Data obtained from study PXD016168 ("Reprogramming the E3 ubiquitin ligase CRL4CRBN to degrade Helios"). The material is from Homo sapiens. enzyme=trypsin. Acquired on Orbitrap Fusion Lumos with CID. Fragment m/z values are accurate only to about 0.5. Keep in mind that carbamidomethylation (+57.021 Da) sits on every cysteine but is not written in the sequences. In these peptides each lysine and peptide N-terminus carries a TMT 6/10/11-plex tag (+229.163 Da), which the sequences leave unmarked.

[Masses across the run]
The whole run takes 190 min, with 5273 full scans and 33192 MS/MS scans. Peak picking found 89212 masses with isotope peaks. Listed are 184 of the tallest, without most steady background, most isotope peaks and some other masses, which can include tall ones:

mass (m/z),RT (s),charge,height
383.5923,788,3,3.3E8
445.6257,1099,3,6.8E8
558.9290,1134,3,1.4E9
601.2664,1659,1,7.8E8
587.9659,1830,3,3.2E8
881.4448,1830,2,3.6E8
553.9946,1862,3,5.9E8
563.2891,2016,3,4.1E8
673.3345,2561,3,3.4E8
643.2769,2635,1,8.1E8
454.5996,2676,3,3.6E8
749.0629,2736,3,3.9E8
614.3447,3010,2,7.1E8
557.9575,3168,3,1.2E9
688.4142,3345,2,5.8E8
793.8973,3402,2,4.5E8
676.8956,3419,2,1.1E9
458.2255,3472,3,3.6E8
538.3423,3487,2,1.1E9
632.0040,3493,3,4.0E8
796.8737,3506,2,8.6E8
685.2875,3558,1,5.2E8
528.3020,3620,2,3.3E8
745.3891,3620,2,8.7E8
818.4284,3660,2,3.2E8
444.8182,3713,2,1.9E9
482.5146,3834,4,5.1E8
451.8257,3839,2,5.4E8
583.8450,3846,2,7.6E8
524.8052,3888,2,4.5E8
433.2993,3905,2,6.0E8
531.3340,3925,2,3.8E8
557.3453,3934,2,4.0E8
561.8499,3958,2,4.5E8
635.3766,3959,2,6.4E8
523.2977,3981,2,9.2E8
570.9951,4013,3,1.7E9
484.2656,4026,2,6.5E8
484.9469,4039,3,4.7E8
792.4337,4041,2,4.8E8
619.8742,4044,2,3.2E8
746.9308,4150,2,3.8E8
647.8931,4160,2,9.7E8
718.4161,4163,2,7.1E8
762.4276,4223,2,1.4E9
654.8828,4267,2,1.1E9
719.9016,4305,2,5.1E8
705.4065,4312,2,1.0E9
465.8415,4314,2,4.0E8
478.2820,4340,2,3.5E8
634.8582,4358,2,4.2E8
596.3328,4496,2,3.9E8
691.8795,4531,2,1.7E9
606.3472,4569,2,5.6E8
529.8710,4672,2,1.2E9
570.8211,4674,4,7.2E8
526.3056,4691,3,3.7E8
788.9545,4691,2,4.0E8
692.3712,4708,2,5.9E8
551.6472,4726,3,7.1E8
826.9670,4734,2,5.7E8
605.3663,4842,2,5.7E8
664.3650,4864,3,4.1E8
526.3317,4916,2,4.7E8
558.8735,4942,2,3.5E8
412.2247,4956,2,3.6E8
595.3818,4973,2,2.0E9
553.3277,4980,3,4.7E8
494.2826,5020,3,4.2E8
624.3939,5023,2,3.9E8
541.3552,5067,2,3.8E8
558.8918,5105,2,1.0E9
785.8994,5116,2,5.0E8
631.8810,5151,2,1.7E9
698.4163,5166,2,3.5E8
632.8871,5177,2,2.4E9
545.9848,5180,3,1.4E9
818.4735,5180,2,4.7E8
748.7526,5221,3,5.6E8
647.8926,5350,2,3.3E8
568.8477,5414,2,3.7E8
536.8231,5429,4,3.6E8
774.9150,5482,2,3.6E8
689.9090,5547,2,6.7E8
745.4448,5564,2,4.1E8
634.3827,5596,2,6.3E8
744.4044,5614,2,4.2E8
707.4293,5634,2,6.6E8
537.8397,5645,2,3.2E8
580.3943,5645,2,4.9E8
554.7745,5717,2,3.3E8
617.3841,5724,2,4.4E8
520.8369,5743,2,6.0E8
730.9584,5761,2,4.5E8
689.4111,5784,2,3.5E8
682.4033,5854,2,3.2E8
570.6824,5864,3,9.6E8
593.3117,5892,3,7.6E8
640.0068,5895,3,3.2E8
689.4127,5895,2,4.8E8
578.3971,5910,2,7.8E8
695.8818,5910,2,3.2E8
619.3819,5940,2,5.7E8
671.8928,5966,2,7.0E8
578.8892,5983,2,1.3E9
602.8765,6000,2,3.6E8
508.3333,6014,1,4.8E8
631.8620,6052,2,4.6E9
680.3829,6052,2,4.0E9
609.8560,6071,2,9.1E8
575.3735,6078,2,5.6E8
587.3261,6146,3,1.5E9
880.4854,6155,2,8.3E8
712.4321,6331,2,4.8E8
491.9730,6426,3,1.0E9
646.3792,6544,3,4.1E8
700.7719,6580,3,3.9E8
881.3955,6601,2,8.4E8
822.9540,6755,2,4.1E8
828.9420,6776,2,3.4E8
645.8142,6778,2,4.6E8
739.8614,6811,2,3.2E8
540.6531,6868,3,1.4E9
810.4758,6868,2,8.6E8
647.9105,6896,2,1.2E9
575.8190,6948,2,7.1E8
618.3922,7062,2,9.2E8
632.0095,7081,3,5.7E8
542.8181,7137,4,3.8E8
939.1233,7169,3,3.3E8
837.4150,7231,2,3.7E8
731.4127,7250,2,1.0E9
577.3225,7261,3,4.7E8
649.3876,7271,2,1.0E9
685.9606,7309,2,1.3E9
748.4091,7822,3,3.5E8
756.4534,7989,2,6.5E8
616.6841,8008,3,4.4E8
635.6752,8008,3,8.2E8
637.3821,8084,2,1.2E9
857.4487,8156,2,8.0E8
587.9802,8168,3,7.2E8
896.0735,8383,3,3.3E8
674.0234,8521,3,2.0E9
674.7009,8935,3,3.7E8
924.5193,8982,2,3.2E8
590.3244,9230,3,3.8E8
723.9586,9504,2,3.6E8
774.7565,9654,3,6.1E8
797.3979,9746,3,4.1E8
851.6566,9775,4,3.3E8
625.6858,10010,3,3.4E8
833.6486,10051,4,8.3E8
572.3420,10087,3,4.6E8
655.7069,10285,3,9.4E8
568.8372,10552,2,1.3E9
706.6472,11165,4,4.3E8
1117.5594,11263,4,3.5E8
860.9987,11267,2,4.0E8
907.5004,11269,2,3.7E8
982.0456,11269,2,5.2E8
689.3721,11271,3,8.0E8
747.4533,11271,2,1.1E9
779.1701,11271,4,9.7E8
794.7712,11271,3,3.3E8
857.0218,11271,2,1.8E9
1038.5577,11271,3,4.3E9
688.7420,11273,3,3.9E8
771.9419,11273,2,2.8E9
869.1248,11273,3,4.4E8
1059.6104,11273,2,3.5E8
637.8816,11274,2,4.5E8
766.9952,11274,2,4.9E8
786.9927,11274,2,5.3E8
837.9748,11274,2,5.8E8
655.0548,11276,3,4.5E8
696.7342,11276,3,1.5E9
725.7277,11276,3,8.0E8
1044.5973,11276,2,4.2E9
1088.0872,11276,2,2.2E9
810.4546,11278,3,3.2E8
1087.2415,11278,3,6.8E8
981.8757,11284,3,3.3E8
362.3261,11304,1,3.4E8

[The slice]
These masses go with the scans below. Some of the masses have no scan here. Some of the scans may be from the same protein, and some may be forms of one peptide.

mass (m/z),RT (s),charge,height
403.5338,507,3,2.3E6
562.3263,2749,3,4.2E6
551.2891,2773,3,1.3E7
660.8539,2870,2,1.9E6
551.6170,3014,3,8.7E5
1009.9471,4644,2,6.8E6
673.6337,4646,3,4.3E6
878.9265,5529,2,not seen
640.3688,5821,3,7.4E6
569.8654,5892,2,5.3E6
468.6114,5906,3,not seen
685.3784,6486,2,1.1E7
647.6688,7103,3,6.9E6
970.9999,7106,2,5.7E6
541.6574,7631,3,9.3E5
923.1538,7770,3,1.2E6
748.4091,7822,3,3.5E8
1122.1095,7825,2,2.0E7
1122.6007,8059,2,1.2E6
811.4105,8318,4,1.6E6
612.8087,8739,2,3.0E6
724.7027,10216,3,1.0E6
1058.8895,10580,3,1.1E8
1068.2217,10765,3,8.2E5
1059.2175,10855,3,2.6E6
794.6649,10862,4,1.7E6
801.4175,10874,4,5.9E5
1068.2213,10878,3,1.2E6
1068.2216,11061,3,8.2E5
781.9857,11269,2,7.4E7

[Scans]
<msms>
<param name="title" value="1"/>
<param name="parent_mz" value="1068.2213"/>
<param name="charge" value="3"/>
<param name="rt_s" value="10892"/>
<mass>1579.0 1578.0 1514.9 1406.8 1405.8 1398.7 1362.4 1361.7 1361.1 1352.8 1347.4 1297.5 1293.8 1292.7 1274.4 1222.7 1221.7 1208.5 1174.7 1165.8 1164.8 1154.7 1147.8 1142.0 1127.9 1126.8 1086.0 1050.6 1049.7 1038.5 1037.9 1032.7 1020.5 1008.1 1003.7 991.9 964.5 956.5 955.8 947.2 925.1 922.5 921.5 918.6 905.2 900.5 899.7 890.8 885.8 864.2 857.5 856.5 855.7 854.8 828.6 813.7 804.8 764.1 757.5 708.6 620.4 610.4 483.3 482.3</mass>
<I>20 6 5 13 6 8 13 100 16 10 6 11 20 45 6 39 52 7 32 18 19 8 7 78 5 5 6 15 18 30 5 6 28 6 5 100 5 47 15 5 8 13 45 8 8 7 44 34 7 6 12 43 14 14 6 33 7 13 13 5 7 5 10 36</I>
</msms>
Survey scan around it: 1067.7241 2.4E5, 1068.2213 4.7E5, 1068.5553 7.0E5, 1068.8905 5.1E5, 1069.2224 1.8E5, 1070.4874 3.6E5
Labelled peaks: 482.3 y4; 483.3 y4 iso1; 610.4 y5; 620.4 b4; 757.5 b5; 764.1 b12++; 813.7 b13++; 828.6 a6; 856.5 b6; 857.5 b6 iso1; 864.2 b14++; 899.7 b15++; 921.5 y8; 922.5 y8 iso1; 947.2 b16-H2O++; 956.5 b16++; 991.9 b17++; 1020.5 b18++; 1049.7 y9; 1142.0 b20++; 1154.7 b9; 1221.7 y11; 1222.7 y11 iso1; 1292.7 y12; 1293.8 y12 iso1; 1297.5 b23++; 1361.1 b24++; 1398.7 b11; 1405.8 y13; 1514.9 b27++; 1578.0 y15
Interpretation: FGGEHVPNSPFQVTALAGDQPS[Formyl]VQPPLR
How sure: 85%
Next best: something unlisted [15%]

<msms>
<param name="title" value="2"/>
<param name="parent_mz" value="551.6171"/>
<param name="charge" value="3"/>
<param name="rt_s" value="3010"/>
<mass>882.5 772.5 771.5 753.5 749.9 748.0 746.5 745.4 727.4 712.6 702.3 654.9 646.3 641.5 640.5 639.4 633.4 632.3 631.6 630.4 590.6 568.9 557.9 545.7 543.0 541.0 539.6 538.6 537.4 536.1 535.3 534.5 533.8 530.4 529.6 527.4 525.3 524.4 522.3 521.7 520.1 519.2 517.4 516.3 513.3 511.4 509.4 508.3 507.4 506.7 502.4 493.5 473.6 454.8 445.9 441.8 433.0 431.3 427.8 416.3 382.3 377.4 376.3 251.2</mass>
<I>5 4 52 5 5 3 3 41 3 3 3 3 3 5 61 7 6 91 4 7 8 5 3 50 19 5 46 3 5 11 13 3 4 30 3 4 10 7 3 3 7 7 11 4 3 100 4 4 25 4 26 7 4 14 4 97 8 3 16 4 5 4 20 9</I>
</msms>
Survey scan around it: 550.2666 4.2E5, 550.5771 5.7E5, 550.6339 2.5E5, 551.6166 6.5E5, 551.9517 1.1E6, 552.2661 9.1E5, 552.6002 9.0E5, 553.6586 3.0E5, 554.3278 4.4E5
Labelled peaks: 376.3 y1; 377.4 y1 iso1; 441.8 b6++; 454.8 y5++; 502.4 y6-H2O++; 507.4 b7++; 511.4 y6++; 517.4 b3; 545.7 prec-H2O+++; 557.9 b8++; 568.9 y7++; 632.3 b4; 633.4 b4 iso1; 639.4 b9++; 640.5 y3; 641.5 y3 iso1; 654.9 y9++; 727.4 b5-H2O; 745.4 b5; 746.5 b5 iso1; 753.5 y4-H2O; 771.5 y4; 772.5 y4 iso1; 882.5 b6
Interpretation: DGN[Deamidated]DLHMTYK
How sure: 95%
Next best: none close

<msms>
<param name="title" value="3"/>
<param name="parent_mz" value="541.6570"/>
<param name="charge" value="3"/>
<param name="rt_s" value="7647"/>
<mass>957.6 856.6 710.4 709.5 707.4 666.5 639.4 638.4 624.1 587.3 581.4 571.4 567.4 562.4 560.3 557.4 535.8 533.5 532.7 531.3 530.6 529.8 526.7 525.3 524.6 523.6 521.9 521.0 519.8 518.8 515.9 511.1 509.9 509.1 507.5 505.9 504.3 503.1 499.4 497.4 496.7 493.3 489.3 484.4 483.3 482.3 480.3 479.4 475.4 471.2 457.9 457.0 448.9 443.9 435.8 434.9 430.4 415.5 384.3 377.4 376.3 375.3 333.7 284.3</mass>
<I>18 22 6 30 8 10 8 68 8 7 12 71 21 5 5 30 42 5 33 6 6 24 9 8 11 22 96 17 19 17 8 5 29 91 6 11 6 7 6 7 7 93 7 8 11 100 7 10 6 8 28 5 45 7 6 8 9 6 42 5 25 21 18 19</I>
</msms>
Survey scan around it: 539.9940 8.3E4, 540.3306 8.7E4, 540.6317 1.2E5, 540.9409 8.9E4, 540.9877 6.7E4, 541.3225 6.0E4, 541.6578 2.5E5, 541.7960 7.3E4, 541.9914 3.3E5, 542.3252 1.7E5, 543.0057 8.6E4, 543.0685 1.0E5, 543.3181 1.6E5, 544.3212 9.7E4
Labelled peaks: 284.3 b3++; 333.7 b4++; 384.3 b5++; 430.4 b2; 448.9 b6-H2O++; 457.9 b6++; 479.4 y9++; 482.3 y4; 483.3 y4 iso1; 493.3 b7++; 521.9 b8++; 535.8 prec-H2O+++; 562.4 b9-H2O++; 567.4 b3; 571.4 b9++; 581.4 y5; 638.4 y6; 639.4 y6 iso1; 666.5 b4; 709.5 y7; 710.4 y7 iso1; 856.6 y8; 957.6 y9
Interpretation: TVHVTFAGVPIPR
How sure: 99%
Next best: none close

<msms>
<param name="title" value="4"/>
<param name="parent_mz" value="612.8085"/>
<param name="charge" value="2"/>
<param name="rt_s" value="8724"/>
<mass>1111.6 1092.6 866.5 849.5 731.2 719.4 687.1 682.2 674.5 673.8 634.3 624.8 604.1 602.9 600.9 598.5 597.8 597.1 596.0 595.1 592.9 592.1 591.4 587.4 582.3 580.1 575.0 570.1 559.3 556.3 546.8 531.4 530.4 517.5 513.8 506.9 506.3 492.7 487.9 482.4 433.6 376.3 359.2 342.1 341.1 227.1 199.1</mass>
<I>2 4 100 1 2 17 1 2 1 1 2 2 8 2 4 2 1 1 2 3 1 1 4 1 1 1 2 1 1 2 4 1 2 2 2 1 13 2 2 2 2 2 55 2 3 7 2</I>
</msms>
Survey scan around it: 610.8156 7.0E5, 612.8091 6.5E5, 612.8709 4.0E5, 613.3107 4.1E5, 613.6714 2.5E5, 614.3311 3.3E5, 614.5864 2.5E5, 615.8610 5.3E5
Labelled peaks: 341.1 y3-H2O; 359.2 y3; 506.3 y4; 591.4 b3; 604.1 prec-H2O++; 719.4 b4; 866.5 b5; 1092.6 b7
Interpretation: FDVQFPEN
How sure: 99%
Next best: none close

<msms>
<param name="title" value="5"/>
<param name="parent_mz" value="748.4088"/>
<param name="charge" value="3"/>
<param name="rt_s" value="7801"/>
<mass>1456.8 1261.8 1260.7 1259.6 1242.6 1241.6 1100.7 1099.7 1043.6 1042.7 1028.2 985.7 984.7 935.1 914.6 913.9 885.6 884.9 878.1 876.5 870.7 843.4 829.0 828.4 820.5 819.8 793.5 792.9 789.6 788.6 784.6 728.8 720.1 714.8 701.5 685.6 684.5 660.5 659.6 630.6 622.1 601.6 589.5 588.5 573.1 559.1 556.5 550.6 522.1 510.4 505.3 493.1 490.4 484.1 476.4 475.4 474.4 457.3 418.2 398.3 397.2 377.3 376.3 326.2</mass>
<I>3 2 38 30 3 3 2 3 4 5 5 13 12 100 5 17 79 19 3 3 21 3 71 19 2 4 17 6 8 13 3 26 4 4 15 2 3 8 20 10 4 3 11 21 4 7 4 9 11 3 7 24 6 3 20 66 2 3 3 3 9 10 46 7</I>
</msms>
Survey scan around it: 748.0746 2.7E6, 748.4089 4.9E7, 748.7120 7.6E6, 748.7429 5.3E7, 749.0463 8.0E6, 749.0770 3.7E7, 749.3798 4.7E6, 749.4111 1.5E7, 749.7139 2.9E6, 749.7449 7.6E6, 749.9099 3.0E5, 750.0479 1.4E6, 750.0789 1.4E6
Labelled peaks: 376.3 y1; 377.3 y1 iso1; 457.3 b2; 475.4 y2; 476.4 y2 iso1; 493.1 y7++; 522.1 b7++; 550.6 b8++; 556.5 b3; 573.1 y8++; 588.5 y3; 589.5 y3 iso1; 601.6 y9++; 630.6 b9++; 659.6 y4; 660.5 y4 iso1; 684.5 b4; 728.8 b11++; 788.6 y5; 789.6 y5 iso1; 792.9 b12++; 828.4 b13++; 884.9 b14++ or y14-H2O++; 984.7 y7; 1042.7 b7; 1043.6 b7 iso1; 1099.7 b8; 1100.7 b8 iso1; 1241.6 b9-H2O; 1259.6 b9
Interpretation: VQVQDNEGCPVEALVK
How sure: 99%
Next best: none close

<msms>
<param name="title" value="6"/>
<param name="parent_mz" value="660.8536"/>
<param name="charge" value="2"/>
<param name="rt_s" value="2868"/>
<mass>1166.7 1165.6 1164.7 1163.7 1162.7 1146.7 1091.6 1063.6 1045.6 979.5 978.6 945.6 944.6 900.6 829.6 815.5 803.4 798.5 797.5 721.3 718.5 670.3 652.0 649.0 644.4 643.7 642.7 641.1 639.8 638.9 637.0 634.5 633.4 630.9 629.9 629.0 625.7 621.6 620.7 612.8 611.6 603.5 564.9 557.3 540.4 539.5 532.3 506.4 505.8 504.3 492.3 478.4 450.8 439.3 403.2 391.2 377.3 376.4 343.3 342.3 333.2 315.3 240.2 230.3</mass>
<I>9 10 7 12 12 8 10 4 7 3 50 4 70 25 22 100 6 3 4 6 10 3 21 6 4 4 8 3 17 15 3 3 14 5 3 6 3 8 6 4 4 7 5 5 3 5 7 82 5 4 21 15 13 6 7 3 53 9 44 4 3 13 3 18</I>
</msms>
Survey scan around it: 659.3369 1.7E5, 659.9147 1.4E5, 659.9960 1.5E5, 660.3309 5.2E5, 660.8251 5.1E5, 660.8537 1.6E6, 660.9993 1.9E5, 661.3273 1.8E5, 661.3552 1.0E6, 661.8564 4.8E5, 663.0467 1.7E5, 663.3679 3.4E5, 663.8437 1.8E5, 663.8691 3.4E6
Labelled peaks: 315.3 a1; 343.3 b1; 377.3 y3; 478.4 a2; 492.3 y4; 506.4 b2; 603.5 b3; 621.6 y5; 652.0 prec-H2O++; 718.5 y6; 797.5 y7-H2O; 815.5 y7; 829.6 b5; 944.6 b6; 945.6 b6 iso1; 978.6 y8; 979.5 y8 iso1; 1045.6 b7; 1146.7 b8
Interpretation: LYPPEDTTR
How sure: 99%
Next best: none close

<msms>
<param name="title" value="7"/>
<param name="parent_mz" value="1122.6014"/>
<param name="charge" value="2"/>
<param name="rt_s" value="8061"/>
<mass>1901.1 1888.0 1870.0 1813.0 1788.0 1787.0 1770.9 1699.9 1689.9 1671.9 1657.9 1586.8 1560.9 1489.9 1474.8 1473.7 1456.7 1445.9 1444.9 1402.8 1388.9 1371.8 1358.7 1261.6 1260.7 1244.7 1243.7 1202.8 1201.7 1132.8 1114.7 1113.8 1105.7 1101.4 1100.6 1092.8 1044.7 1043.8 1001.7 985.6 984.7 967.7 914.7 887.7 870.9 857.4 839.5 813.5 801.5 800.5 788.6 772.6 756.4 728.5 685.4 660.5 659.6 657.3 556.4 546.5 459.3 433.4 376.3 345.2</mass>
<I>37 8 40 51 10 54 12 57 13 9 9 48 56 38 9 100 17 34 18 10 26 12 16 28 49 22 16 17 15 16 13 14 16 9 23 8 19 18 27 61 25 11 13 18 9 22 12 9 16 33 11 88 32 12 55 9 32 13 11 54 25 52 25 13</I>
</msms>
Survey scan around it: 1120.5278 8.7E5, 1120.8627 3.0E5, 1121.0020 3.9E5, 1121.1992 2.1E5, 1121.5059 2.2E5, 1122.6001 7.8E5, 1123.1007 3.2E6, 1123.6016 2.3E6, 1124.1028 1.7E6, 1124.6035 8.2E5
Against scan 5, this peptide measures about 0.98 Da heavier. Recurring here: that scan's b3, y1, y4, y5 and y7.
Labelled peaks: 376.3 y1; 556.4 b3; 659.6 y4; 660.5 y4 iso1; 685.4 b4; 788.6 y5; 800.5 b5; 801.5 b5 iso1; 887.7 y6; 914.7 b6; 967.7 y7-NH3; 984.7 y7; 1043.8 b7; 1100.6 b8; 1113.8 prec-H2O++; 1201.7 y9; 1260.7 b9; 1261.6 b9 iso1; 1444.9 y11; 1456.7 b11; 1671.9 y13-NH3; 1770.9 y14-NH3; 1788.0 y14
Interpretation: VQVQ[Deamidated]DNEGCPVEALVK
How sure: 85%
Next best: VQ[Deamidated]VQDNEGCPVEALVK [10%]

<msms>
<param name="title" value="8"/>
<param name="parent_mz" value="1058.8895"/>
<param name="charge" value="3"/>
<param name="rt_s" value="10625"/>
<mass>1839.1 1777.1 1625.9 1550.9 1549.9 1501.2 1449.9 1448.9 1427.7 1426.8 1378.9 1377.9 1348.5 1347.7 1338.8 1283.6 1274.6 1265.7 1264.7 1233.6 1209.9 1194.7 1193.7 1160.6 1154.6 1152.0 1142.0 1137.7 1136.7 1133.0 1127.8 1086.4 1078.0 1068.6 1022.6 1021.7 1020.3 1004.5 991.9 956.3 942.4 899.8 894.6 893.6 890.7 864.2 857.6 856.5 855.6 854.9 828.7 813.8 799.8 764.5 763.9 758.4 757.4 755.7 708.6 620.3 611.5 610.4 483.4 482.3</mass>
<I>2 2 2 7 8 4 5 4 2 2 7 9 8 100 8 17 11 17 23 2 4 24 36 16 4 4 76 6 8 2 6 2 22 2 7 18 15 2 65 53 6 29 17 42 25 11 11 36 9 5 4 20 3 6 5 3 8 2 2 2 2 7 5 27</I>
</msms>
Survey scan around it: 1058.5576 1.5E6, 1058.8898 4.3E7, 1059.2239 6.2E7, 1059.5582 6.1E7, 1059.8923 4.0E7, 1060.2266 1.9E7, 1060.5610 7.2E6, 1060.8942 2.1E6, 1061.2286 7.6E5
Against scan 1, the neutral mass is about 28.00 Da lighter. The peaks in common include scan 1's b14++, b15++, b16++, b17++, b18++, b20++, y4 and y5. Moved by the same mass, divided by the ion's charge: scan 1's b23++ to 1283.6, y8 to 893.6, y9 to 1021.7, y11 to 1193.7, y12 to 1264.7.
Labelled peaks: 482.3 y4; 483.4 y4 iso1; 610.4 y5; 611.5 y5 iso1; 620.3 b4; 757.4 b5; 758.4 b5 iso1; 763.9 b12++; 813.8 b13++; 854.9 b14-H2O++; 856.5 b6; 857.6 b6 iso1; 864.2 b14++; 890.7 b15-H2O++; 893.6 y8; 894.6 y8 iso1; 899.8 b15++; 956.3 b16++; 991.9 b17++; 1020.3 b18++; 1021.7 y9; 1022.6 y9 iso1; 1078.0 b19++; 1136.7 y10; 1142.0 b20++; 1154.6 b9; 1193.7 y11; 1194.7 y11 iso1; 1209.9 y23++; 1264.7 y12; 1265.7 y12 iso1; 1274.6 b23-H2O++ or b23-NH3++; 1283.6 b23++; 1347.7 b24++; 1377.9 y13; 1378.9 y13 iso1; 1448.9 y14; 1549.9 y15; 1550.9 y15 iso1; 1625.9 b13; 1777.1 y17
Interpretation: FGGEHVPNSPFQVTALAGDQPSVQPPLR
How sure: 99%
Next best: none close

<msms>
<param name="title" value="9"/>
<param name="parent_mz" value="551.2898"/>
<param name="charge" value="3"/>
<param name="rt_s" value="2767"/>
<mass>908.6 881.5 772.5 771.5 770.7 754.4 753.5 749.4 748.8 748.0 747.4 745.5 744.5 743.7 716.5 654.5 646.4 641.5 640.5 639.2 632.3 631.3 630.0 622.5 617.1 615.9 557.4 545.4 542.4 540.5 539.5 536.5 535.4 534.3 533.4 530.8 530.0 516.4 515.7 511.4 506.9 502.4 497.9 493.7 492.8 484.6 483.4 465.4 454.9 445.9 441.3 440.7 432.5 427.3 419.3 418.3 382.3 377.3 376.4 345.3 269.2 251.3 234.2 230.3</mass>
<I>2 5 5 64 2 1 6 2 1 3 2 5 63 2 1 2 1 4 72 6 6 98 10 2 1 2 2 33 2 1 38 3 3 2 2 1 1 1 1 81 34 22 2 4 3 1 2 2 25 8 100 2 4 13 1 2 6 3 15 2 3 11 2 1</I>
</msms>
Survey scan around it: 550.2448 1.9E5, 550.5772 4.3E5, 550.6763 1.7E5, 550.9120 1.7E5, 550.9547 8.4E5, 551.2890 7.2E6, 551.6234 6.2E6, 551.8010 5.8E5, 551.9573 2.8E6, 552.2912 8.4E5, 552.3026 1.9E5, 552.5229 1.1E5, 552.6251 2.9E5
Relative to scan 2, the neutral mass is about 0.98 Da lighter. Shared peaks include scan 2's b6++, b7++, b9++, y1, y3, y4, y5++ and y6++.
Labelled peaks: 376.4 y1; 377.3 y1 iso1; 432.5 b6-H2O++; 441.3 b6++; 445.9 y5-H2O++; 454.9 y5++; 502.4 y6-H2O++; 506.9 b7++; 511.4 y6++; 539.5 y2; 540.5 y2 iso1; 545.4 prec-H2O+++; 630.0 b9-H2O++; 631.3 b4; 632.3 b4 iso1; 639.2 b9++; 640.5 y3; 641.5 y3 iso1; 744.5 b5; 745.5 b5 iso1; 753.5 y4-H2O; 754.4 y4-H2O iso1; 771.5 y4; 772.5 y4 iso1; 881.5 b6
Interpretation: DGNDLHMTYK
How sure: 99%
Next best: none close

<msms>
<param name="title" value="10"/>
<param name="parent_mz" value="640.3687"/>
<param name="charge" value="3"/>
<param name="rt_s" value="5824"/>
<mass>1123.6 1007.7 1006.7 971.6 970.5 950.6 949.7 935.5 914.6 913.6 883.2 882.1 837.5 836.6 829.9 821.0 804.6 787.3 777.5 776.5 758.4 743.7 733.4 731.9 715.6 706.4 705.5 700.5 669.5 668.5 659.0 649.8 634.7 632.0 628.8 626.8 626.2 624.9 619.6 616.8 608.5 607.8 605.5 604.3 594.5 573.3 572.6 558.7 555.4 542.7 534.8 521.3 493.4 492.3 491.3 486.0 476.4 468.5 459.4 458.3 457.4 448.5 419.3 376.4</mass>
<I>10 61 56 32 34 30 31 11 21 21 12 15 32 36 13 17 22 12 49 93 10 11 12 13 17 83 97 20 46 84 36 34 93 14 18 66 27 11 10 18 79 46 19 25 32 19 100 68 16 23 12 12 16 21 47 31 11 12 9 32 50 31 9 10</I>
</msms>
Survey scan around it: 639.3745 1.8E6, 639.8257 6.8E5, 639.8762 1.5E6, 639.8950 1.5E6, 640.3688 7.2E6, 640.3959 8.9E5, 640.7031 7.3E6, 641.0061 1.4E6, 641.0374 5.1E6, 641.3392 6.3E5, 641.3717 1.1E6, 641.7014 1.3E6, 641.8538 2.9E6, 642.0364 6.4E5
Labelled peaks: 457.4 y9++; 486.0 y10++; 491.3 y5; 492.3 y5 iso1; 555.4 b3; 572.6 b9++; 604.3 y6; 607.8 b10++; 634.7 prec-H2O+++; 668.5 b4; 669.5 b4 iso1; 705.5 y7; 743.7 b13++; 776.5 y8; 777.5 y8 iso1; 836.6 b6; 913.6 y9; 949.7 b7; 970.5 y10; 1006.7 b8
Interpretation: VEPIPAIGHATLGTASR
How sure: 99%
Next best: none close

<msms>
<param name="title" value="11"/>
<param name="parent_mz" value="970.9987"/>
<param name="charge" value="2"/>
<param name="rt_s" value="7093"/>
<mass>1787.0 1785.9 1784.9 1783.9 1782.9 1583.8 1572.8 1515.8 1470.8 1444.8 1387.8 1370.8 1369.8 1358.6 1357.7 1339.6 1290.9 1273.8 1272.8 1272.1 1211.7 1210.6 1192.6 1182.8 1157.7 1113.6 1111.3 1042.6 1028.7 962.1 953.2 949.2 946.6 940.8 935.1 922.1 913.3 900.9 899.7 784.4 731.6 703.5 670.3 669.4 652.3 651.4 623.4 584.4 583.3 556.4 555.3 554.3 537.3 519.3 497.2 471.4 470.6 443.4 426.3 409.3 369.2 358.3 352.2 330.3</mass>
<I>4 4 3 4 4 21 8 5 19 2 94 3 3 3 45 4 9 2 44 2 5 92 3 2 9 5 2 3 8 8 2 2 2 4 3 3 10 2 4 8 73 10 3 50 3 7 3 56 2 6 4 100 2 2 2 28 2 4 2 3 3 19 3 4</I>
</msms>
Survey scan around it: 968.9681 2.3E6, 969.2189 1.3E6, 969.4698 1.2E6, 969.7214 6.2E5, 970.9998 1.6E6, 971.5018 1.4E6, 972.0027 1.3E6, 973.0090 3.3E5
Labelled peaks: 330.3 a1; 352.2 y3-NH3; 358.3 b1; 369.2 y3; 409.3 y4-NH3; 426.3 y4; 443.4 a2; 471.4 b2; 497.2 y5; 537.3 y6-NH3; 554.3 y6; 555.3 y6 iso1; 556.4 a3; 584.4 b3; 651.4 y7-H2O; 669.4 y7; 670.3 y7 iso1; 703.5 a4; 731.6 b4; 784.4 y8; 899.7 b6; 900.9 b6 iso1; 913.3 y9; 962.1 prec-H2O++; 1028.7 b7; 1042.6 y10; 1113.6 y11; 1157.7 b8; 1192.6 y12-H2O; 1210.6 y12; 1211.7 y12 iso1; 1272.8 b9; 1273.8 b9 iso1; 1339.6 y13-H2O; 1357.7 y13; 1358.6 y13 iso1; 1369.8 b10-H2O; 1387.8 b10; 1444.8 b11; 1470.8 y14; 1515.8 b12; 1572.8 b13; 1583.8 y15
Interpretation: QLLFPAEEDN[Deamidated]GAGPPR
How sure: 99%
Next best: none close

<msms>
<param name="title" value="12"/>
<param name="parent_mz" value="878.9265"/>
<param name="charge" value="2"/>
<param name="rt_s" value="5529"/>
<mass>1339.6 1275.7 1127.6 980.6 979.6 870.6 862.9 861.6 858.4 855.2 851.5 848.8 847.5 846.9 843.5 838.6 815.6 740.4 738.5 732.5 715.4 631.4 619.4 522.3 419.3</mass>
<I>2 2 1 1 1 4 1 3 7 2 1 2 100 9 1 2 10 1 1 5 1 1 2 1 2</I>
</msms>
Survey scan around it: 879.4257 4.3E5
Labelled peaks: 419.3 y3; 522.3 b2; 631.4 y5; 851.5 b5
Interpretation: YESELQM[Oxidation]PDIMR
How sure: 90%
Next best: none close

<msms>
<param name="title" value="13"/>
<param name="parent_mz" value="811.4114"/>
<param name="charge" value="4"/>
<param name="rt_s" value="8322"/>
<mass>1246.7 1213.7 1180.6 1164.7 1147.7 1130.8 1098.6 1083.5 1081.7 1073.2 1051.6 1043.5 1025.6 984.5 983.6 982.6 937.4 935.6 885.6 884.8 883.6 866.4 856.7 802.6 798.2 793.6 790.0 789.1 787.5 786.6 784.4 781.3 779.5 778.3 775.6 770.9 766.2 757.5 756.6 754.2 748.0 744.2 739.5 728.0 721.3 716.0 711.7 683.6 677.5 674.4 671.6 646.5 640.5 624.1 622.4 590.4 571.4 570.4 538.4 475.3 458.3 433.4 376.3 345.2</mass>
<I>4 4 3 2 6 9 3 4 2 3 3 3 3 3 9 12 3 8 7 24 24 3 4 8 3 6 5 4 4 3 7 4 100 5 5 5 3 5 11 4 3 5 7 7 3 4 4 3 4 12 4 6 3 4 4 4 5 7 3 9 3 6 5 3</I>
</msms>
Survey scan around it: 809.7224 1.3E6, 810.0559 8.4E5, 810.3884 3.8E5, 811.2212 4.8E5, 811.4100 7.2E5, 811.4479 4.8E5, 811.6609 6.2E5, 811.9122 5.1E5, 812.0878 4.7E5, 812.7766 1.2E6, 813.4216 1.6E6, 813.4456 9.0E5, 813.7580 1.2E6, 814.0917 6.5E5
Labelled peaks: 376.3 y1; 433.4 y2; 570.4 y3; 674.4 b3; 683.6 y4; 756.6 y11++; 935.6 y15++; 1025.6 y7; 1073.2 y17++; 1098.6 b7; 1130.8 y18++; 1213.7 b8
Interpretation: EEWPLVDDCTGVTGYHEQLTIHGK
How sure: 99%
Next best: none close

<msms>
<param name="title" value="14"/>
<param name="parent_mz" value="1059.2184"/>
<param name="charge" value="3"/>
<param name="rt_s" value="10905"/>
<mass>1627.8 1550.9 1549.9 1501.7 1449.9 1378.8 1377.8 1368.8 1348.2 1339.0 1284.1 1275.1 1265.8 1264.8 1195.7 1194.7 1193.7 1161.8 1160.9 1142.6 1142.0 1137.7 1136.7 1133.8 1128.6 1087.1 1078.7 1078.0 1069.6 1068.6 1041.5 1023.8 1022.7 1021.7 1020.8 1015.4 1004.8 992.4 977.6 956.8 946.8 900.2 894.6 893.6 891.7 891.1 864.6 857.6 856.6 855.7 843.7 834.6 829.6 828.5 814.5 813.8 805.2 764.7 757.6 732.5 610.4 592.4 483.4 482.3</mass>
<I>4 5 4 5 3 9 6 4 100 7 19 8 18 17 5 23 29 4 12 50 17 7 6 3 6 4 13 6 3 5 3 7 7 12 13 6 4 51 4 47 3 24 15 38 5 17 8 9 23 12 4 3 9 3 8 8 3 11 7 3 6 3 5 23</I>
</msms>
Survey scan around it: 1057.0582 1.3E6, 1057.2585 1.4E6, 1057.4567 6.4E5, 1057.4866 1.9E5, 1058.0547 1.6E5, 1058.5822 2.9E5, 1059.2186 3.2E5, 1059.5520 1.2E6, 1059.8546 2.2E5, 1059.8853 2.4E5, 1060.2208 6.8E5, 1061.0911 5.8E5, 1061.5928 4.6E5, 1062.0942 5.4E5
Against scan 8, this peptide measures about 0.99 Da heavier. Recurring here: scan 8's y5, y8, y9, y10, y11, y12, y13 and y15.
Labelled peaks: 482.3 y4; 483.4 y4 iso1; 610.4 y5; 757.6 b5; 764.7 b12++; 828.5 a6; 855.7 b14-H2O++; 856.6 b6; 857.6 b6 iso1; 864.6 b14++; 891.1 b15-H2O++; 893.6 y8; 894.6 y8 iso1; 900.2 b15++; 956.8 b16++; 992.4 b17++; 1020.8 b18++; 1021.7 y9; 1022.7 y9 iso1; 1068.6 b8; 1069.6 b8 iso1; 1136.7 y10; 1137.7 b9-H2O; 1142.0 b20++; 1160.9 y22++; 1193.7 y11; 1194.7 y11 iso1; 1264.8 y12; 1284.1 b23++; 1377.8 y13; 1549.9 y15; 1550.9 y15 iso1
Interpretation: FGGEHVPN[Deamidated]SPFQVTALAGDQPSVQPPLR
How sure: 80%
Next best: FGGEHVPNSPFQ[Deamidated]VTALAGDQPSVQPPLR [10%]

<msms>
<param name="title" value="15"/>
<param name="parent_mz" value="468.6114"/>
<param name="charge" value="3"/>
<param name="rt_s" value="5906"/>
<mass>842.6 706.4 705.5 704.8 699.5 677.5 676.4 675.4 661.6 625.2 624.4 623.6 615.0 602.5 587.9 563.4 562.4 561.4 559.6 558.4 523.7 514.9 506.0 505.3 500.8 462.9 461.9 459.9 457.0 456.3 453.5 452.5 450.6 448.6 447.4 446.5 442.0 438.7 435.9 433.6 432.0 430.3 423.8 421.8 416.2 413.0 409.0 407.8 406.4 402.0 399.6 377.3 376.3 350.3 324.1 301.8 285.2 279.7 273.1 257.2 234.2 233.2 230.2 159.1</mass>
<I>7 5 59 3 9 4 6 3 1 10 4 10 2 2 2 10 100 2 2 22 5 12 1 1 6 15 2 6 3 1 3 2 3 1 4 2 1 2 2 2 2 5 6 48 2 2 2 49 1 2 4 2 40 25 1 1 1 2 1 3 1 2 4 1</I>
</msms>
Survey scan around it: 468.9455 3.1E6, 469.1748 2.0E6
Labelled peaks: 350.3 y3++; 376.3 y1; 377.3 y1 iso1; 421.8 b5++; 423.8 y4++; 430.3 b2; 462.9 prec-H2O+++; 514.9 b6++; 558.4 b3; 559.6 b3 iso1; 562.4 y2; 563.4 y2 iso1; 699.5 y3; 705.5 b4; 706.4 b4 iso1; 842.6 b5
Interpretation: SIQFHWK
How sure: 99%
Next best: none close

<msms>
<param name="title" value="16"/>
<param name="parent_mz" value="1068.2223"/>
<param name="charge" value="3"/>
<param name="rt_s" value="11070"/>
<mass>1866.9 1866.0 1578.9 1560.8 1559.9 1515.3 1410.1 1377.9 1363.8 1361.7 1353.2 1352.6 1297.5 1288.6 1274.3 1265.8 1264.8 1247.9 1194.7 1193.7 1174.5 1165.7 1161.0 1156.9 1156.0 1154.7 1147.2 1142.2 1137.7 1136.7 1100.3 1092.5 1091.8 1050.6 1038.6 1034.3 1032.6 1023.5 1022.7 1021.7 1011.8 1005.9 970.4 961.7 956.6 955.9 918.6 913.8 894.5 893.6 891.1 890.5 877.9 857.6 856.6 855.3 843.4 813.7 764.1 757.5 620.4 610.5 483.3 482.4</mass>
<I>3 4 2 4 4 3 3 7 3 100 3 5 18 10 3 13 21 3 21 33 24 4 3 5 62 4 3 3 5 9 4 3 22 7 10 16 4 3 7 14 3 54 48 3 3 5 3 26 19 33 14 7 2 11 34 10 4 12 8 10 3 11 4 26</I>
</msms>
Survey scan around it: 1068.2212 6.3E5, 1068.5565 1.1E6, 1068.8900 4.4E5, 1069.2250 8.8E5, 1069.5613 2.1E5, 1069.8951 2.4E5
Same precursor as scan 1, but 3 min later. A modification may sit on another residue here, which would move the fragments between the two sites. Recurring here: that scan's b5, b6, b9, b12++, b13++, b23++, y4 and y5.
Labelled peaks: 482.4 y4; 483.3 y4 iso1; 610.5 y5; 620.4 b4; 757.5 b5; 764.1 b12++; 813.7 b13++; 856.6 b6; 857.6 b6 iso1; 877.9 b14++; 893.6 y8; 894.5 y8 iso1; 913.8 b15++; 970.4 b16++; 1005.9 b17++; 1021.7 y9; 1022.7 y9 iso1; 1034.3 b18++; 1050.6 b8-NH3; 1091.8 b19++; 1136.7 y10; 1154.7 b9; 1156.0 b20++; 1174.5 y22++; 1193.7 y11; 1194.7 y11 iso1; 1264.8 y12; 1265.8 y12 iso1; 1288.6 b23-H2O++ or b23-NH3++; 1297.5 b23++; 1377.9 y13; 1410.1 b25++; 1559.9 y15-H2O; 1560.8 y15-H2O iso1
Interpretation: FGGEHVPNSPFQVT[Formyl]ALAGDQPSVQPPLR
How sure: 90%
Next best: none close

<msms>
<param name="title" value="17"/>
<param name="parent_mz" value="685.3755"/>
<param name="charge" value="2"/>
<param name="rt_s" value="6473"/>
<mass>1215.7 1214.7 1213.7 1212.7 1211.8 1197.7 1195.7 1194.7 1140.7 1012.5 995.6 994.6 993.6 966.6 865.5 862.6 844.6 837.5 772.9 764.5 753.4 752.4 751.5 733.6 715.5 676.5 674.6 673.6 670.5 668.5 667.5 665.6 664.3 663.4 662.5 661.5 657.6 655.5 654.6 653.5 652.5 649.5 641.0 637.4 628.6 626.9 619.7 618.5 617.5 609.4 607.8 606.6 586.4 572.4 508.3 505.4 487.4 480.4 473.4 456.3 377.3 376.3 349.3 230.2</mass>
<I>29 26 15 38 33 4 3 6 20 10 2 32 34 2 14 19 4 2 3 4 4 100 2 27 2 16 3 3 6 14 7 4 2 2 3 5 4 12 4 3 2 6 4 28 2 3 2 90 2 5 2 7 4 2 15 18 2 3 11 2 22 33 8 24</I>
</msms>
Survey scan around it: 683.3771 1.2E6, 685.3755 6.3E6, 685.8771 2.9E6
Labelled peaks: 349.3 a1; 376.3 y1; 377.3 b1; 480.4 a2; 487.4 y2-H2O; 505.4 y2; 508.3 b2; 609.4 a3; 618.5 y3; 619.7 y3 iso1; 637.4 b3; 676.5 prec-H2O++; 715.5 y4-H2O; 733.6 y4; 752.4 b4; 753.4 b4 iso1; 844.6 y5-H2O; 862.6 y5; 865.5 b5; 966.6 a6; 993.6 y6
Interpretation: FMEDIEK
How sure: 99%
Next best: none close

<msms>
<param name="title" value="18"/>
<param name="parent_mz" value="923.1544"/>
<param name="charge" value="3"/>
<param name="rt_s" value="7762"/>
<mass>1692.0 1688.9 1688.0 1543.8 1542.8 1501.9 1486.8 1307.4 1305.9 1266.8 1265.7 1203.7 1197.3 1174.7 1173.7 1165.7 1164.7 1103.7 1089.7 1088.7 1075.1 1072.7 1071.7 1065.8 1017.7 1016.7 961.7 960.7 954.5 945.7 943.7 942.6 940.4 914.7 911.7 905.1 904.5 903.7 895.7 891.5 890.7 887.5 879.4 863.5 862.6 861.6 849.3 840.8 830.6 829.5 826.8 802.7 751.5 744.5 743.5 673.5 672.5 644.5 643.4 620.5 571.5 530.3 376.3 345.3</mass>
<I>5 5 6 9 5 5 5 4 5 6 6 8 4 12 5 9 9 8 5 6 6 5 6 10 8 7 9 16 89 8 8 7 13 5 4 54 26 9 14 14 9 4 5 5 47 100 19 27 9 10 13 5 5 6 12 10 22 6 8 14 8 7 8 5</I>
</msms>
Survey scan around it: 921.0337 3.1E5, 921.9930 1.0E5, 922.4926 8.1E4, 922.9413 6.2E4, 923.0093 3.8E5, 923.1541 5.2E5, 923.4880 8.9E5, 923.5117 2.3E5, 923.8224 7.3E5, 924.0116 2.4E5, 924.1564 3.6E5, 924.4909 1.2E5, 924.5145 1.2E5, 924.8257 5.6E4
Labelled peaks: 620.5 y3; 751.5 b5; 802.7 y13++; 840.8 b14++; 861.6 y6; 862.6 y6 iso1; 895.7 b15-H2O++; 904.5 b15++; 942.6 y7-H2O; 943.7 y7-NH3; 954.5 b16++; 960.7 y7; 961.7 y7 iso1; 1065.8 b19-H2O++; 1071.7 y8-NH3; 1072.7 y8-NH3 iso1; 1088.7 y8; 1089.7 y8 iso1; 1164.7 b9; 1265.7 b10; 1266.8 b10 iso1; 1542.8 b13
Interpretation: EAGTYSLNVTYGGHQVPGSPFK
How sure: 90%
Next best: none close

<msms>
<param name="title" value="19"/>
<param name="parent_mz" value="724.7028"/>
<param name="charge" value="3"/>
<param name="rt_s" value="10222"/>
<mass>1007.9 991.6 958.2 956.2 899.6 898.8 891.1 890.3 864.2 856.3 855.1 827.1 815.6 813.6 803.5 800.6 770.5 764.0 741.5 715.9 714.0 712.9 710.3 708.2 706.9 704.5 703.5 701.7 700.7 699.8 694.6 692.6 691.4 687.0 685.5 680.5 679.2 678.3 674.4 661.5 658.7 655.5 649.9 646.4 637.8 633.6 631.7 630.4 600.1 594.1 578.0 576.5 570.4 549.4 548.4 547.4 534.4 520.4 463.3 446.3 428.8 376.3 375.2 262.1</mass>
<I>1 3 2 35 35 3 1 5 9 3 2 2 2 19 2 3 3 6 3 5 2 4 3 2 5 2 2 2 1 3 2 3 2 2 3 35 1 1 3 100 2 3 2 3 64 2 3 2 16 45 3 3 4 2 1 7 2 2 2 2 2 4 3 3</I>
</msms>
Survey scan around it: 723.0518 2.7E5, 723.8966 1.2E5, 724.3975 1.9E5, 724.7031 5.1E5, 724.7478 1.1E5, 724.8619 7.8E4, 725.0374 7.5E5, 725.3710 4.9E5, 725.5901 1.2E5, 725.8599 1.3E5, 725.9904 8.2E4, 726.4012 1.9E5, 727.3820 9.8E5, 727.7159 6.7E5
Relative to scan 8, the neutral mass is about 1002.56 Da lighter. The peaks in common include that scan's b6, b12++, b13++, b14++, b15++, b16++ and b17++. Shifted by that mass: scan 8's y12 to 262.1 (y3 here), y13 to 375.2 (y4 here), y14 to 446.3 (y5 here), y15 to 547.4 (y6 here).
Labelled peaks: 262.1 y3; 375.2 y4; 446.3 y5; 547.4 y6; 548.4 y6 iso1; 578.0 b9++; 646.4 y7; 764.0 b12++; 813.6 b13++; 856.3 b6; 864.2 b14++; 899.6 b15++; 956.2 b16++; 991.6 b17++
Interpretation: FGGEHVPNSPFQVTALAGD
How sure: 99%
Next best: none close

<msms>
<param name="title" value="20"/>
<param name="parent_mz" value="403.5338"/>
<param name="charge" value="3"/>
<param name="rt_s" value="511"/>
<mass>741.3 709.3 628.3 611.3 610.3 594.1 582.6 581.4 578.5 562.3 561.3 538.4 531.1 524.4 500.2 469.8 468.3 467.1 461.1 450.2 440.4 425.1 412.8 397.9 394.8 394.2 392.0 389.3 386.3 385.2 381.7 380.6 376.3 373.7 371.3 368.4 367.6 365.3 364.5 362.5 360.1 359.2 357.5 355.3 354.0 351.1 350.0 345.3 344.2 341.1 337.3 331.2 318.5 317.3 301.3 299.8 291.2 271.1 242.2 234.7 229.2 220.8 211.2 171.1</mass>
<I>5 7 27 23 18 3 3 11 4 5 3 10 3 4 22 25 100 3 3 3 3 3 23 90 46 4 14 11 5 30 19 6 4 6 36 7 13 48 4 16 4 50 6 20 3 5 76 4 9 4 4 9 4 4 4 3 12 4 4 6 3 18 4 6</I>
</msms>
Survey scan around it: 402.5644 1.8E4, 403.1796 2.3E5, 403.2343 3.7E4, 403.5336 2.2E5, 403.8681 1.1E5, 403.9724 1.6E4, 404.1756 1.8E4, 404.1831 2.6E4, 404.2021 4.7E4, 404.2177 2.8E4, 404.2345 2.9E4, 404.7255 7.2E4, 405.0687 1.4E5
Labelled peaks: 271.1 y2; 291.2 b3++; 331.2 b1; 355.3 b4++; 359.2 b7+++; 371.3 y6++; 385.2 y3; 386.3 y3 iso1; 397.9 prec-H2O+++; 412.8 b5++; 468.3 b2; 469.8 b6++; 500.2 y4; 538.4 b7++; 581.4 b3; 582.6 b3 iso1; 610.3 y5-H2O; 628.3 y5; 741.3 y6
Interpretation: THIQDNHD
How sure: 99%
Next best: none close

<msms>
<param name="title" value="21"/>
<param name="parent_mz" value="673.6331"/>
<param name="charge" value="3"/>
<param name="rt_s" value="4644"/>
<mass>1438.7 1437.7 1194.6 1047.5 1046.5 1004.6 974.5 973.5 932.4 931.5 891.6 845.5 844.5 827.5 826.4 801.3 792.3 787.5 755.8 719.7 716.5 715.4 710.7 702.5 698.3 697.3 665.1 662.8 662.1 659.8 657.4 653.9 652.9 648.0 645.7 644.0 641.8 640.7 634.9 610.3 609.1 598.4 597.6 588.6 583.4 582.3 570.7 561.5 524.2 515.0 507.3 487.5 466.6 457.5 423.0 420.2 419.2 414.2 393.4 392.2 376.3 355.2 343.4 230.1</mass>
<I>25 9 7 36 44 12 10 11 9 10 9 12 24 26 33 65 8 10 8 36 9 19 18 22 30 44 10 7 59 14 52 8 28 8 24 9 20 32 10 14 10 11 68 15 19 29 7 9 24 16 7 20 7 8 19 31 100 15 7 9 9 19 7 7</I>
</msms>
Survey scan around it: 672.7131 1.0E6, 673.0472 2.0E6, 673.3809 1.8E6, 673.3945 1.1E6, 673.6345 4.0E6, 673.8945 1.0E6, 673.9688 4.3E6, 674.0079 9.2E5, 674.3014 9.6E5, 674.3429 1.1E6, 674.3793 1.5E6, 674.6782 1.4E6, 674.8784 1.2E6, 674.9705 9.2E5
Labelled peaks: 419.2 y3; 420.2 y3 iso1; 457.5 b7-H2O++; 466.6 b7++; 487.5 y7++; 515.0 b8-H2O++; 524.2 b8++; 582.3 y4; 588.6 y9++ or b9-H2O++; 597.6 b9++; 644.0 y10-H2O++; 652.9 y10++ or b10-H2O++; 662.1 b10++; 697.3 y5; 715.4 b5; 716.5 b5 iso1; 719.7 b11++; 801.3 b12++; 826.4 y6; 844.5 b6; 845.5 b6 iso1; 931.5 b7; 973.5 y7; 1046.5 b8; 1047.5 b8 iso1; 1437.7 b11
Interpretation: ALDGEESDFEDYPM[Oxidation]R
How sure: 99%
Next best: none close

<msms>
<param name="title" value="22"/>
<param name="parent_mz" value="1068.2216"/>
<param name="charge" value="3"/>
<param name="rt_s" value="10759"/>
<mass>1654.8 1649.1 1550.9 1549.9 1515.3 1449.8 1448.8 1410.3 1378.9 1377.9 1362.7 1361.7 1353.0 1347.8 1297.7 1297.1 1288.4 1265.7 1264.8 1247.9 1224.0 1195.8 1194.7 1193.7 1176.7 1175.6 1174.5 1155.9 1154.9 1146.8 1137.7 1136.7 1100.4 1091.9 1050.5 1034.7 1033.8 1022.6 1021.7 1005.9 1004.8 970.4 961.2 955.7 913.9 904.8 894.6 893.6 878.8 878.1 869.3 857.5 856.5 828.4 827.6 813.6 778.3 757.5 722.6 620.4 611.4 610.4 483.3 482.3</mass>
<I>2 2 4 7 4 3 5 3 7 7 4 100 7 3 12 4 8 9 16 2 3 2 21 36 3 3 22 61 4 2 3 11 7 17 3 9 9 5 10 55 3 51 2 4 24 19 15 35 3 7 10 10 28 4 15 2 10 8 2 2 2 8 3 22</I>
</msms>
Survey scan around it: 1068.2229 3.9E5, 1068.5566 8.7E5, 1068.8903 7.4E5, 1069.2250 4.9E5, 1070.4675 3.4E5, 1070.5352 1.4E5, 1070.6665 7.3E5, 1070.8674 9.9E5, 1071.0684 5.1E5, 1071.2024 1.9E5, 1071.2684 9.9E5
Same precursor as scan 1, but 2 min earlier. A modification may sit on another residue here, which would move the fragments between the two sites. Shared peaks include that scan's b4, b5, b6, b23++, y4 and y5.
Labelled peaks: 482.3 y4; 483.3 y4 iso1; 610.4 y5; 611.4 y5 iso1; 620.4 b4; 757.5 b5; 778.3 b12++; 827.6 b13++; 856.5 b6; 857.5 b6 iso1; 878.1 b14++; 893.6 y8; 894.6 y8 iso1; 904.8 y25+++ or b15-H2O++; 913.9 b15++; 970.4 b16++; 1005.9 b17++; 1021.7 y9; 1022.6 y9 iso1; 1050.5 b8-NH3; 1091.9 b19++; 1136.7 y10; 1137.7 y10 iso1; 1155.9 b20++; 1174.5 y22++; 1193.7 y11; 1194.7 y11 iso1; 1224.0 y23++; 1247.9 b22++; 1264.8 y12; 1265.7 y12 iso1; 1288.4 b23-H2O++; 1297.1 b23++; 1347.8 y25-H2O++; 1361.7 b24++; 1377.9 y13; 1378.9 y13 iso1; 1448.8 y14; 1449.8 y14 iso1; 1549.9 y15; 1550.9 y15 iso1; 1649.1 y16
Interpretation: FGGEHVPNS[Formyl]PFQVTALAGDQPSVQPPLR
How sure: 65%
Next best: something unlisted [35%]

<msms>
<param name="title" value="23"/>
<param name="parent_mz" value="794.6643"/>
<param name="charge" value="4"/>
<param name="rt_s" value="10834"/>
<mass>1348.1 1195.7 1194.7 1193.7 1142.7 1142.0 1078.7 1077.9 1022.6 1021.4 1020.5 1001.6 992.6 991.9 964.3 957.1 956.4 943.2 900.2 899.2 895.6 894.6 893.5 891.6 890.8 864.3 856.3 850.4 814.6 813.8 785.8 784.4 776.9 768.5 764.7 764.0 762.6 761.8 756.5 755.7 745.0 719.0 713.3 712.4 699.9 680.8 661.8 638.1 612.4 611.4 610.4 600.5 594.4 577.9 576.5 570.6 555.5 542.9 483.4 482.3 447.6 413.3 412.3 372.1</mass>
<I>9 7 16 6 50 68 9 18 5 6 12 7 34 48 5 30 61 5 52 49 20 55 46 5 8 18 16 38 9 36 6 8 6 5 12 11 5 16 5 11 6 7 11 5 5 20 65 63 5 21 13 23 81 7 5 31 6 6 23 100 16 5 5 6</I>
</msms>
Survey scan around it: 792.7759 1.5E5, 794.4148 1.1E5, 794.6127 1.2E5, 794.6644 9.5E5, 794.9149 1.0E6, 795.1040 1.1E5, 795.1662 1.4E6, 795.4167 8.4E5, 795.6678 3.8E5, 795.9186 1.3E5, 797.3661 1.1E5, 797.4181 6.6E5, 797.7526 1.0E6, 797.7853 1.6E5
Against scan 8, this peptide measures about 0.98 Da heavier. Shared peaks include scan 8's b18++, b19++, b20++, b24++, y4, y5, y8 and y11.
Labelled peaks: 447.6 y8++; 482.3 y4; 483.4 y4 iso1; 577.9 b9++; 610.4 y5; 699.9 b11++; 764.7 b12++; 813.8 b13++; 856.3 b6; 864.3 b14++; 893.5 y8; 900.2 b15++; 956.4 b16++; 991.9 b17++; 1020.5 b18++; 1077.9 b19++; 1142.0 b20++; 1193.7 y11; 1348.1 b24++
Interpretation: FGGEHVPNSPFQ[Deamidated]VTALAGDQPSVQPPLR
How sure: 55%
Next best: FGGEHVPN[Deamidated]SPFQVTALAGDQPSVQPPLR [35%]

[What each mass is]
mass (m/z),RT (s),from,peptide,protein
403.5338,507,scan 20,THIQDNHD,FLNA
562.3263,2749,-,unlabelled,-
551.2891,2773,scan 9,DGNDLHMTYK,DNAJA2
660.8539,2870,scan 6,LYPPEDTTR,DICER1
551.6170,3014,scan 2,DGN[Deamidated]DLHMTYK,DNAJA2
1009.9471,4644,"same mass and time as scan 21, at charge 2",ALDGEESDFEDYPM[Oxidation]R,SKA3
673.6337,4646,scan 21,ALDGEESDFEDYPM[Oxidation]R,SKA3
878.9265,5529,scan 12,YESELQM[Oxidation]PDIMR,NAA30
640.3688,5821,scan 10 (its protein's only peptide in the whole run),VEPIPAIGHATLGTASR,FOXK2 (rests on one peptide)
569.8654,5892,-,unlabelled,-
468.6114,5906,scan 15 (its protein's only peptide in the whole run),SIQFHWK,CD4 (rests on one peptide)
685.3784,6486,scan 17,FMEDIEK,DICER1
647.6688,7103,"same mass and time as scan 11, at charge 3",QLLFPAEEDN[Deamidated]GAGPPR,ARHGEF1
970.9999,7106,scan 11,QLLFPAEEDN[Deamidated]GAGPPR,ARHGEF1
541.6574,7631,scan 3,TVHVTFAGVPIPR,FLNA
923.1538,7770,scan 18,EAGTYSLNVTYGGHQVPGSPFK,FLNA
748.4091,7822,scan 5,VQVQDNEGCPVEALVK,FLNA
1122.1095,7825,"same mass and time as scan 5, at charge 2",VQVQDNEGCPVEALVK,FLNA
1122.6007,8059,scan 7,VQVQ[Deamidated]DNEGCPVEALVK (site uncertain),FLNA
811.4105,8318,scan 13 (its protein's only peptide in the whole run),EEWPLVDDCTGVTGYHEQLTIHGK,PIK3CG (rests on one peptide)
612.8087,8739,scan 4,FDVQFPEN,DNAJA2
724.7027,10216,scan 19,FGGEHVPNSPFQVTALAGD,FLNA
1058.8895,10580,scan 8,FGGEHVPNSPFQVTALAGDQPSVQPPLR,FLNA
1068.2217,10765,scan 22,FGGEHVPNS[Formyl]PFQVTALAGDQPSVQPPLR (uncertain),"FLNA, if the peptide is right"
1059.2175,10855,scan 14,FGGEHVPN[Deamidated]SPFQVTALAGDQPSVQPPLR (site uncertain),FLNA
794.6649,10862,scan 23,FGGEHVPNSPFQ[Deamidated]VTALAGDQPSVQPPLR (site uncertain),FLNA
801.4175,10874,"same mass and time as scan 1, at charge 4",FGGEHVPNSPFQVTALAGDQPS[Formyl]VQPPLR,FLNA
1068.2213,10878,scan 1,FGGEHVPNSPFQVTALAGDQPS[Formyl]VQPPLR,FLNA
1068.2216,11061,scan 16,FGGEHVPNSPFQVT[Formyl]ALAGDQPSVQPPLR,FLNA
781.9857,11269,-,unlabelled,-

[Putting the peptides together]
- Scans 1, 3, 5, 7, 8, 14, 16, 18, 19, 20 and 23: 6 peptides of Filamin-A (FLNA, P21333). These scans cover residues 455-467, 709-724, 1418-1439, 1594-1601 and 1726-1753 of its 2647 residues. Scan 22 may belong here too.
- Scans 2, 4 and 9: 2 peptides of DnaJ homolog subfamily A member 2 (DNAJA2, O60884). These scans cover residues 263-272 and 333-340 of its 412 residues.
- Scans 6 and 17: 2 peptides of Endoribonuclease Dicer (DICER1, Q9UPY3). These scans cover residues 792-800 and 896-902 of its 1922 residues.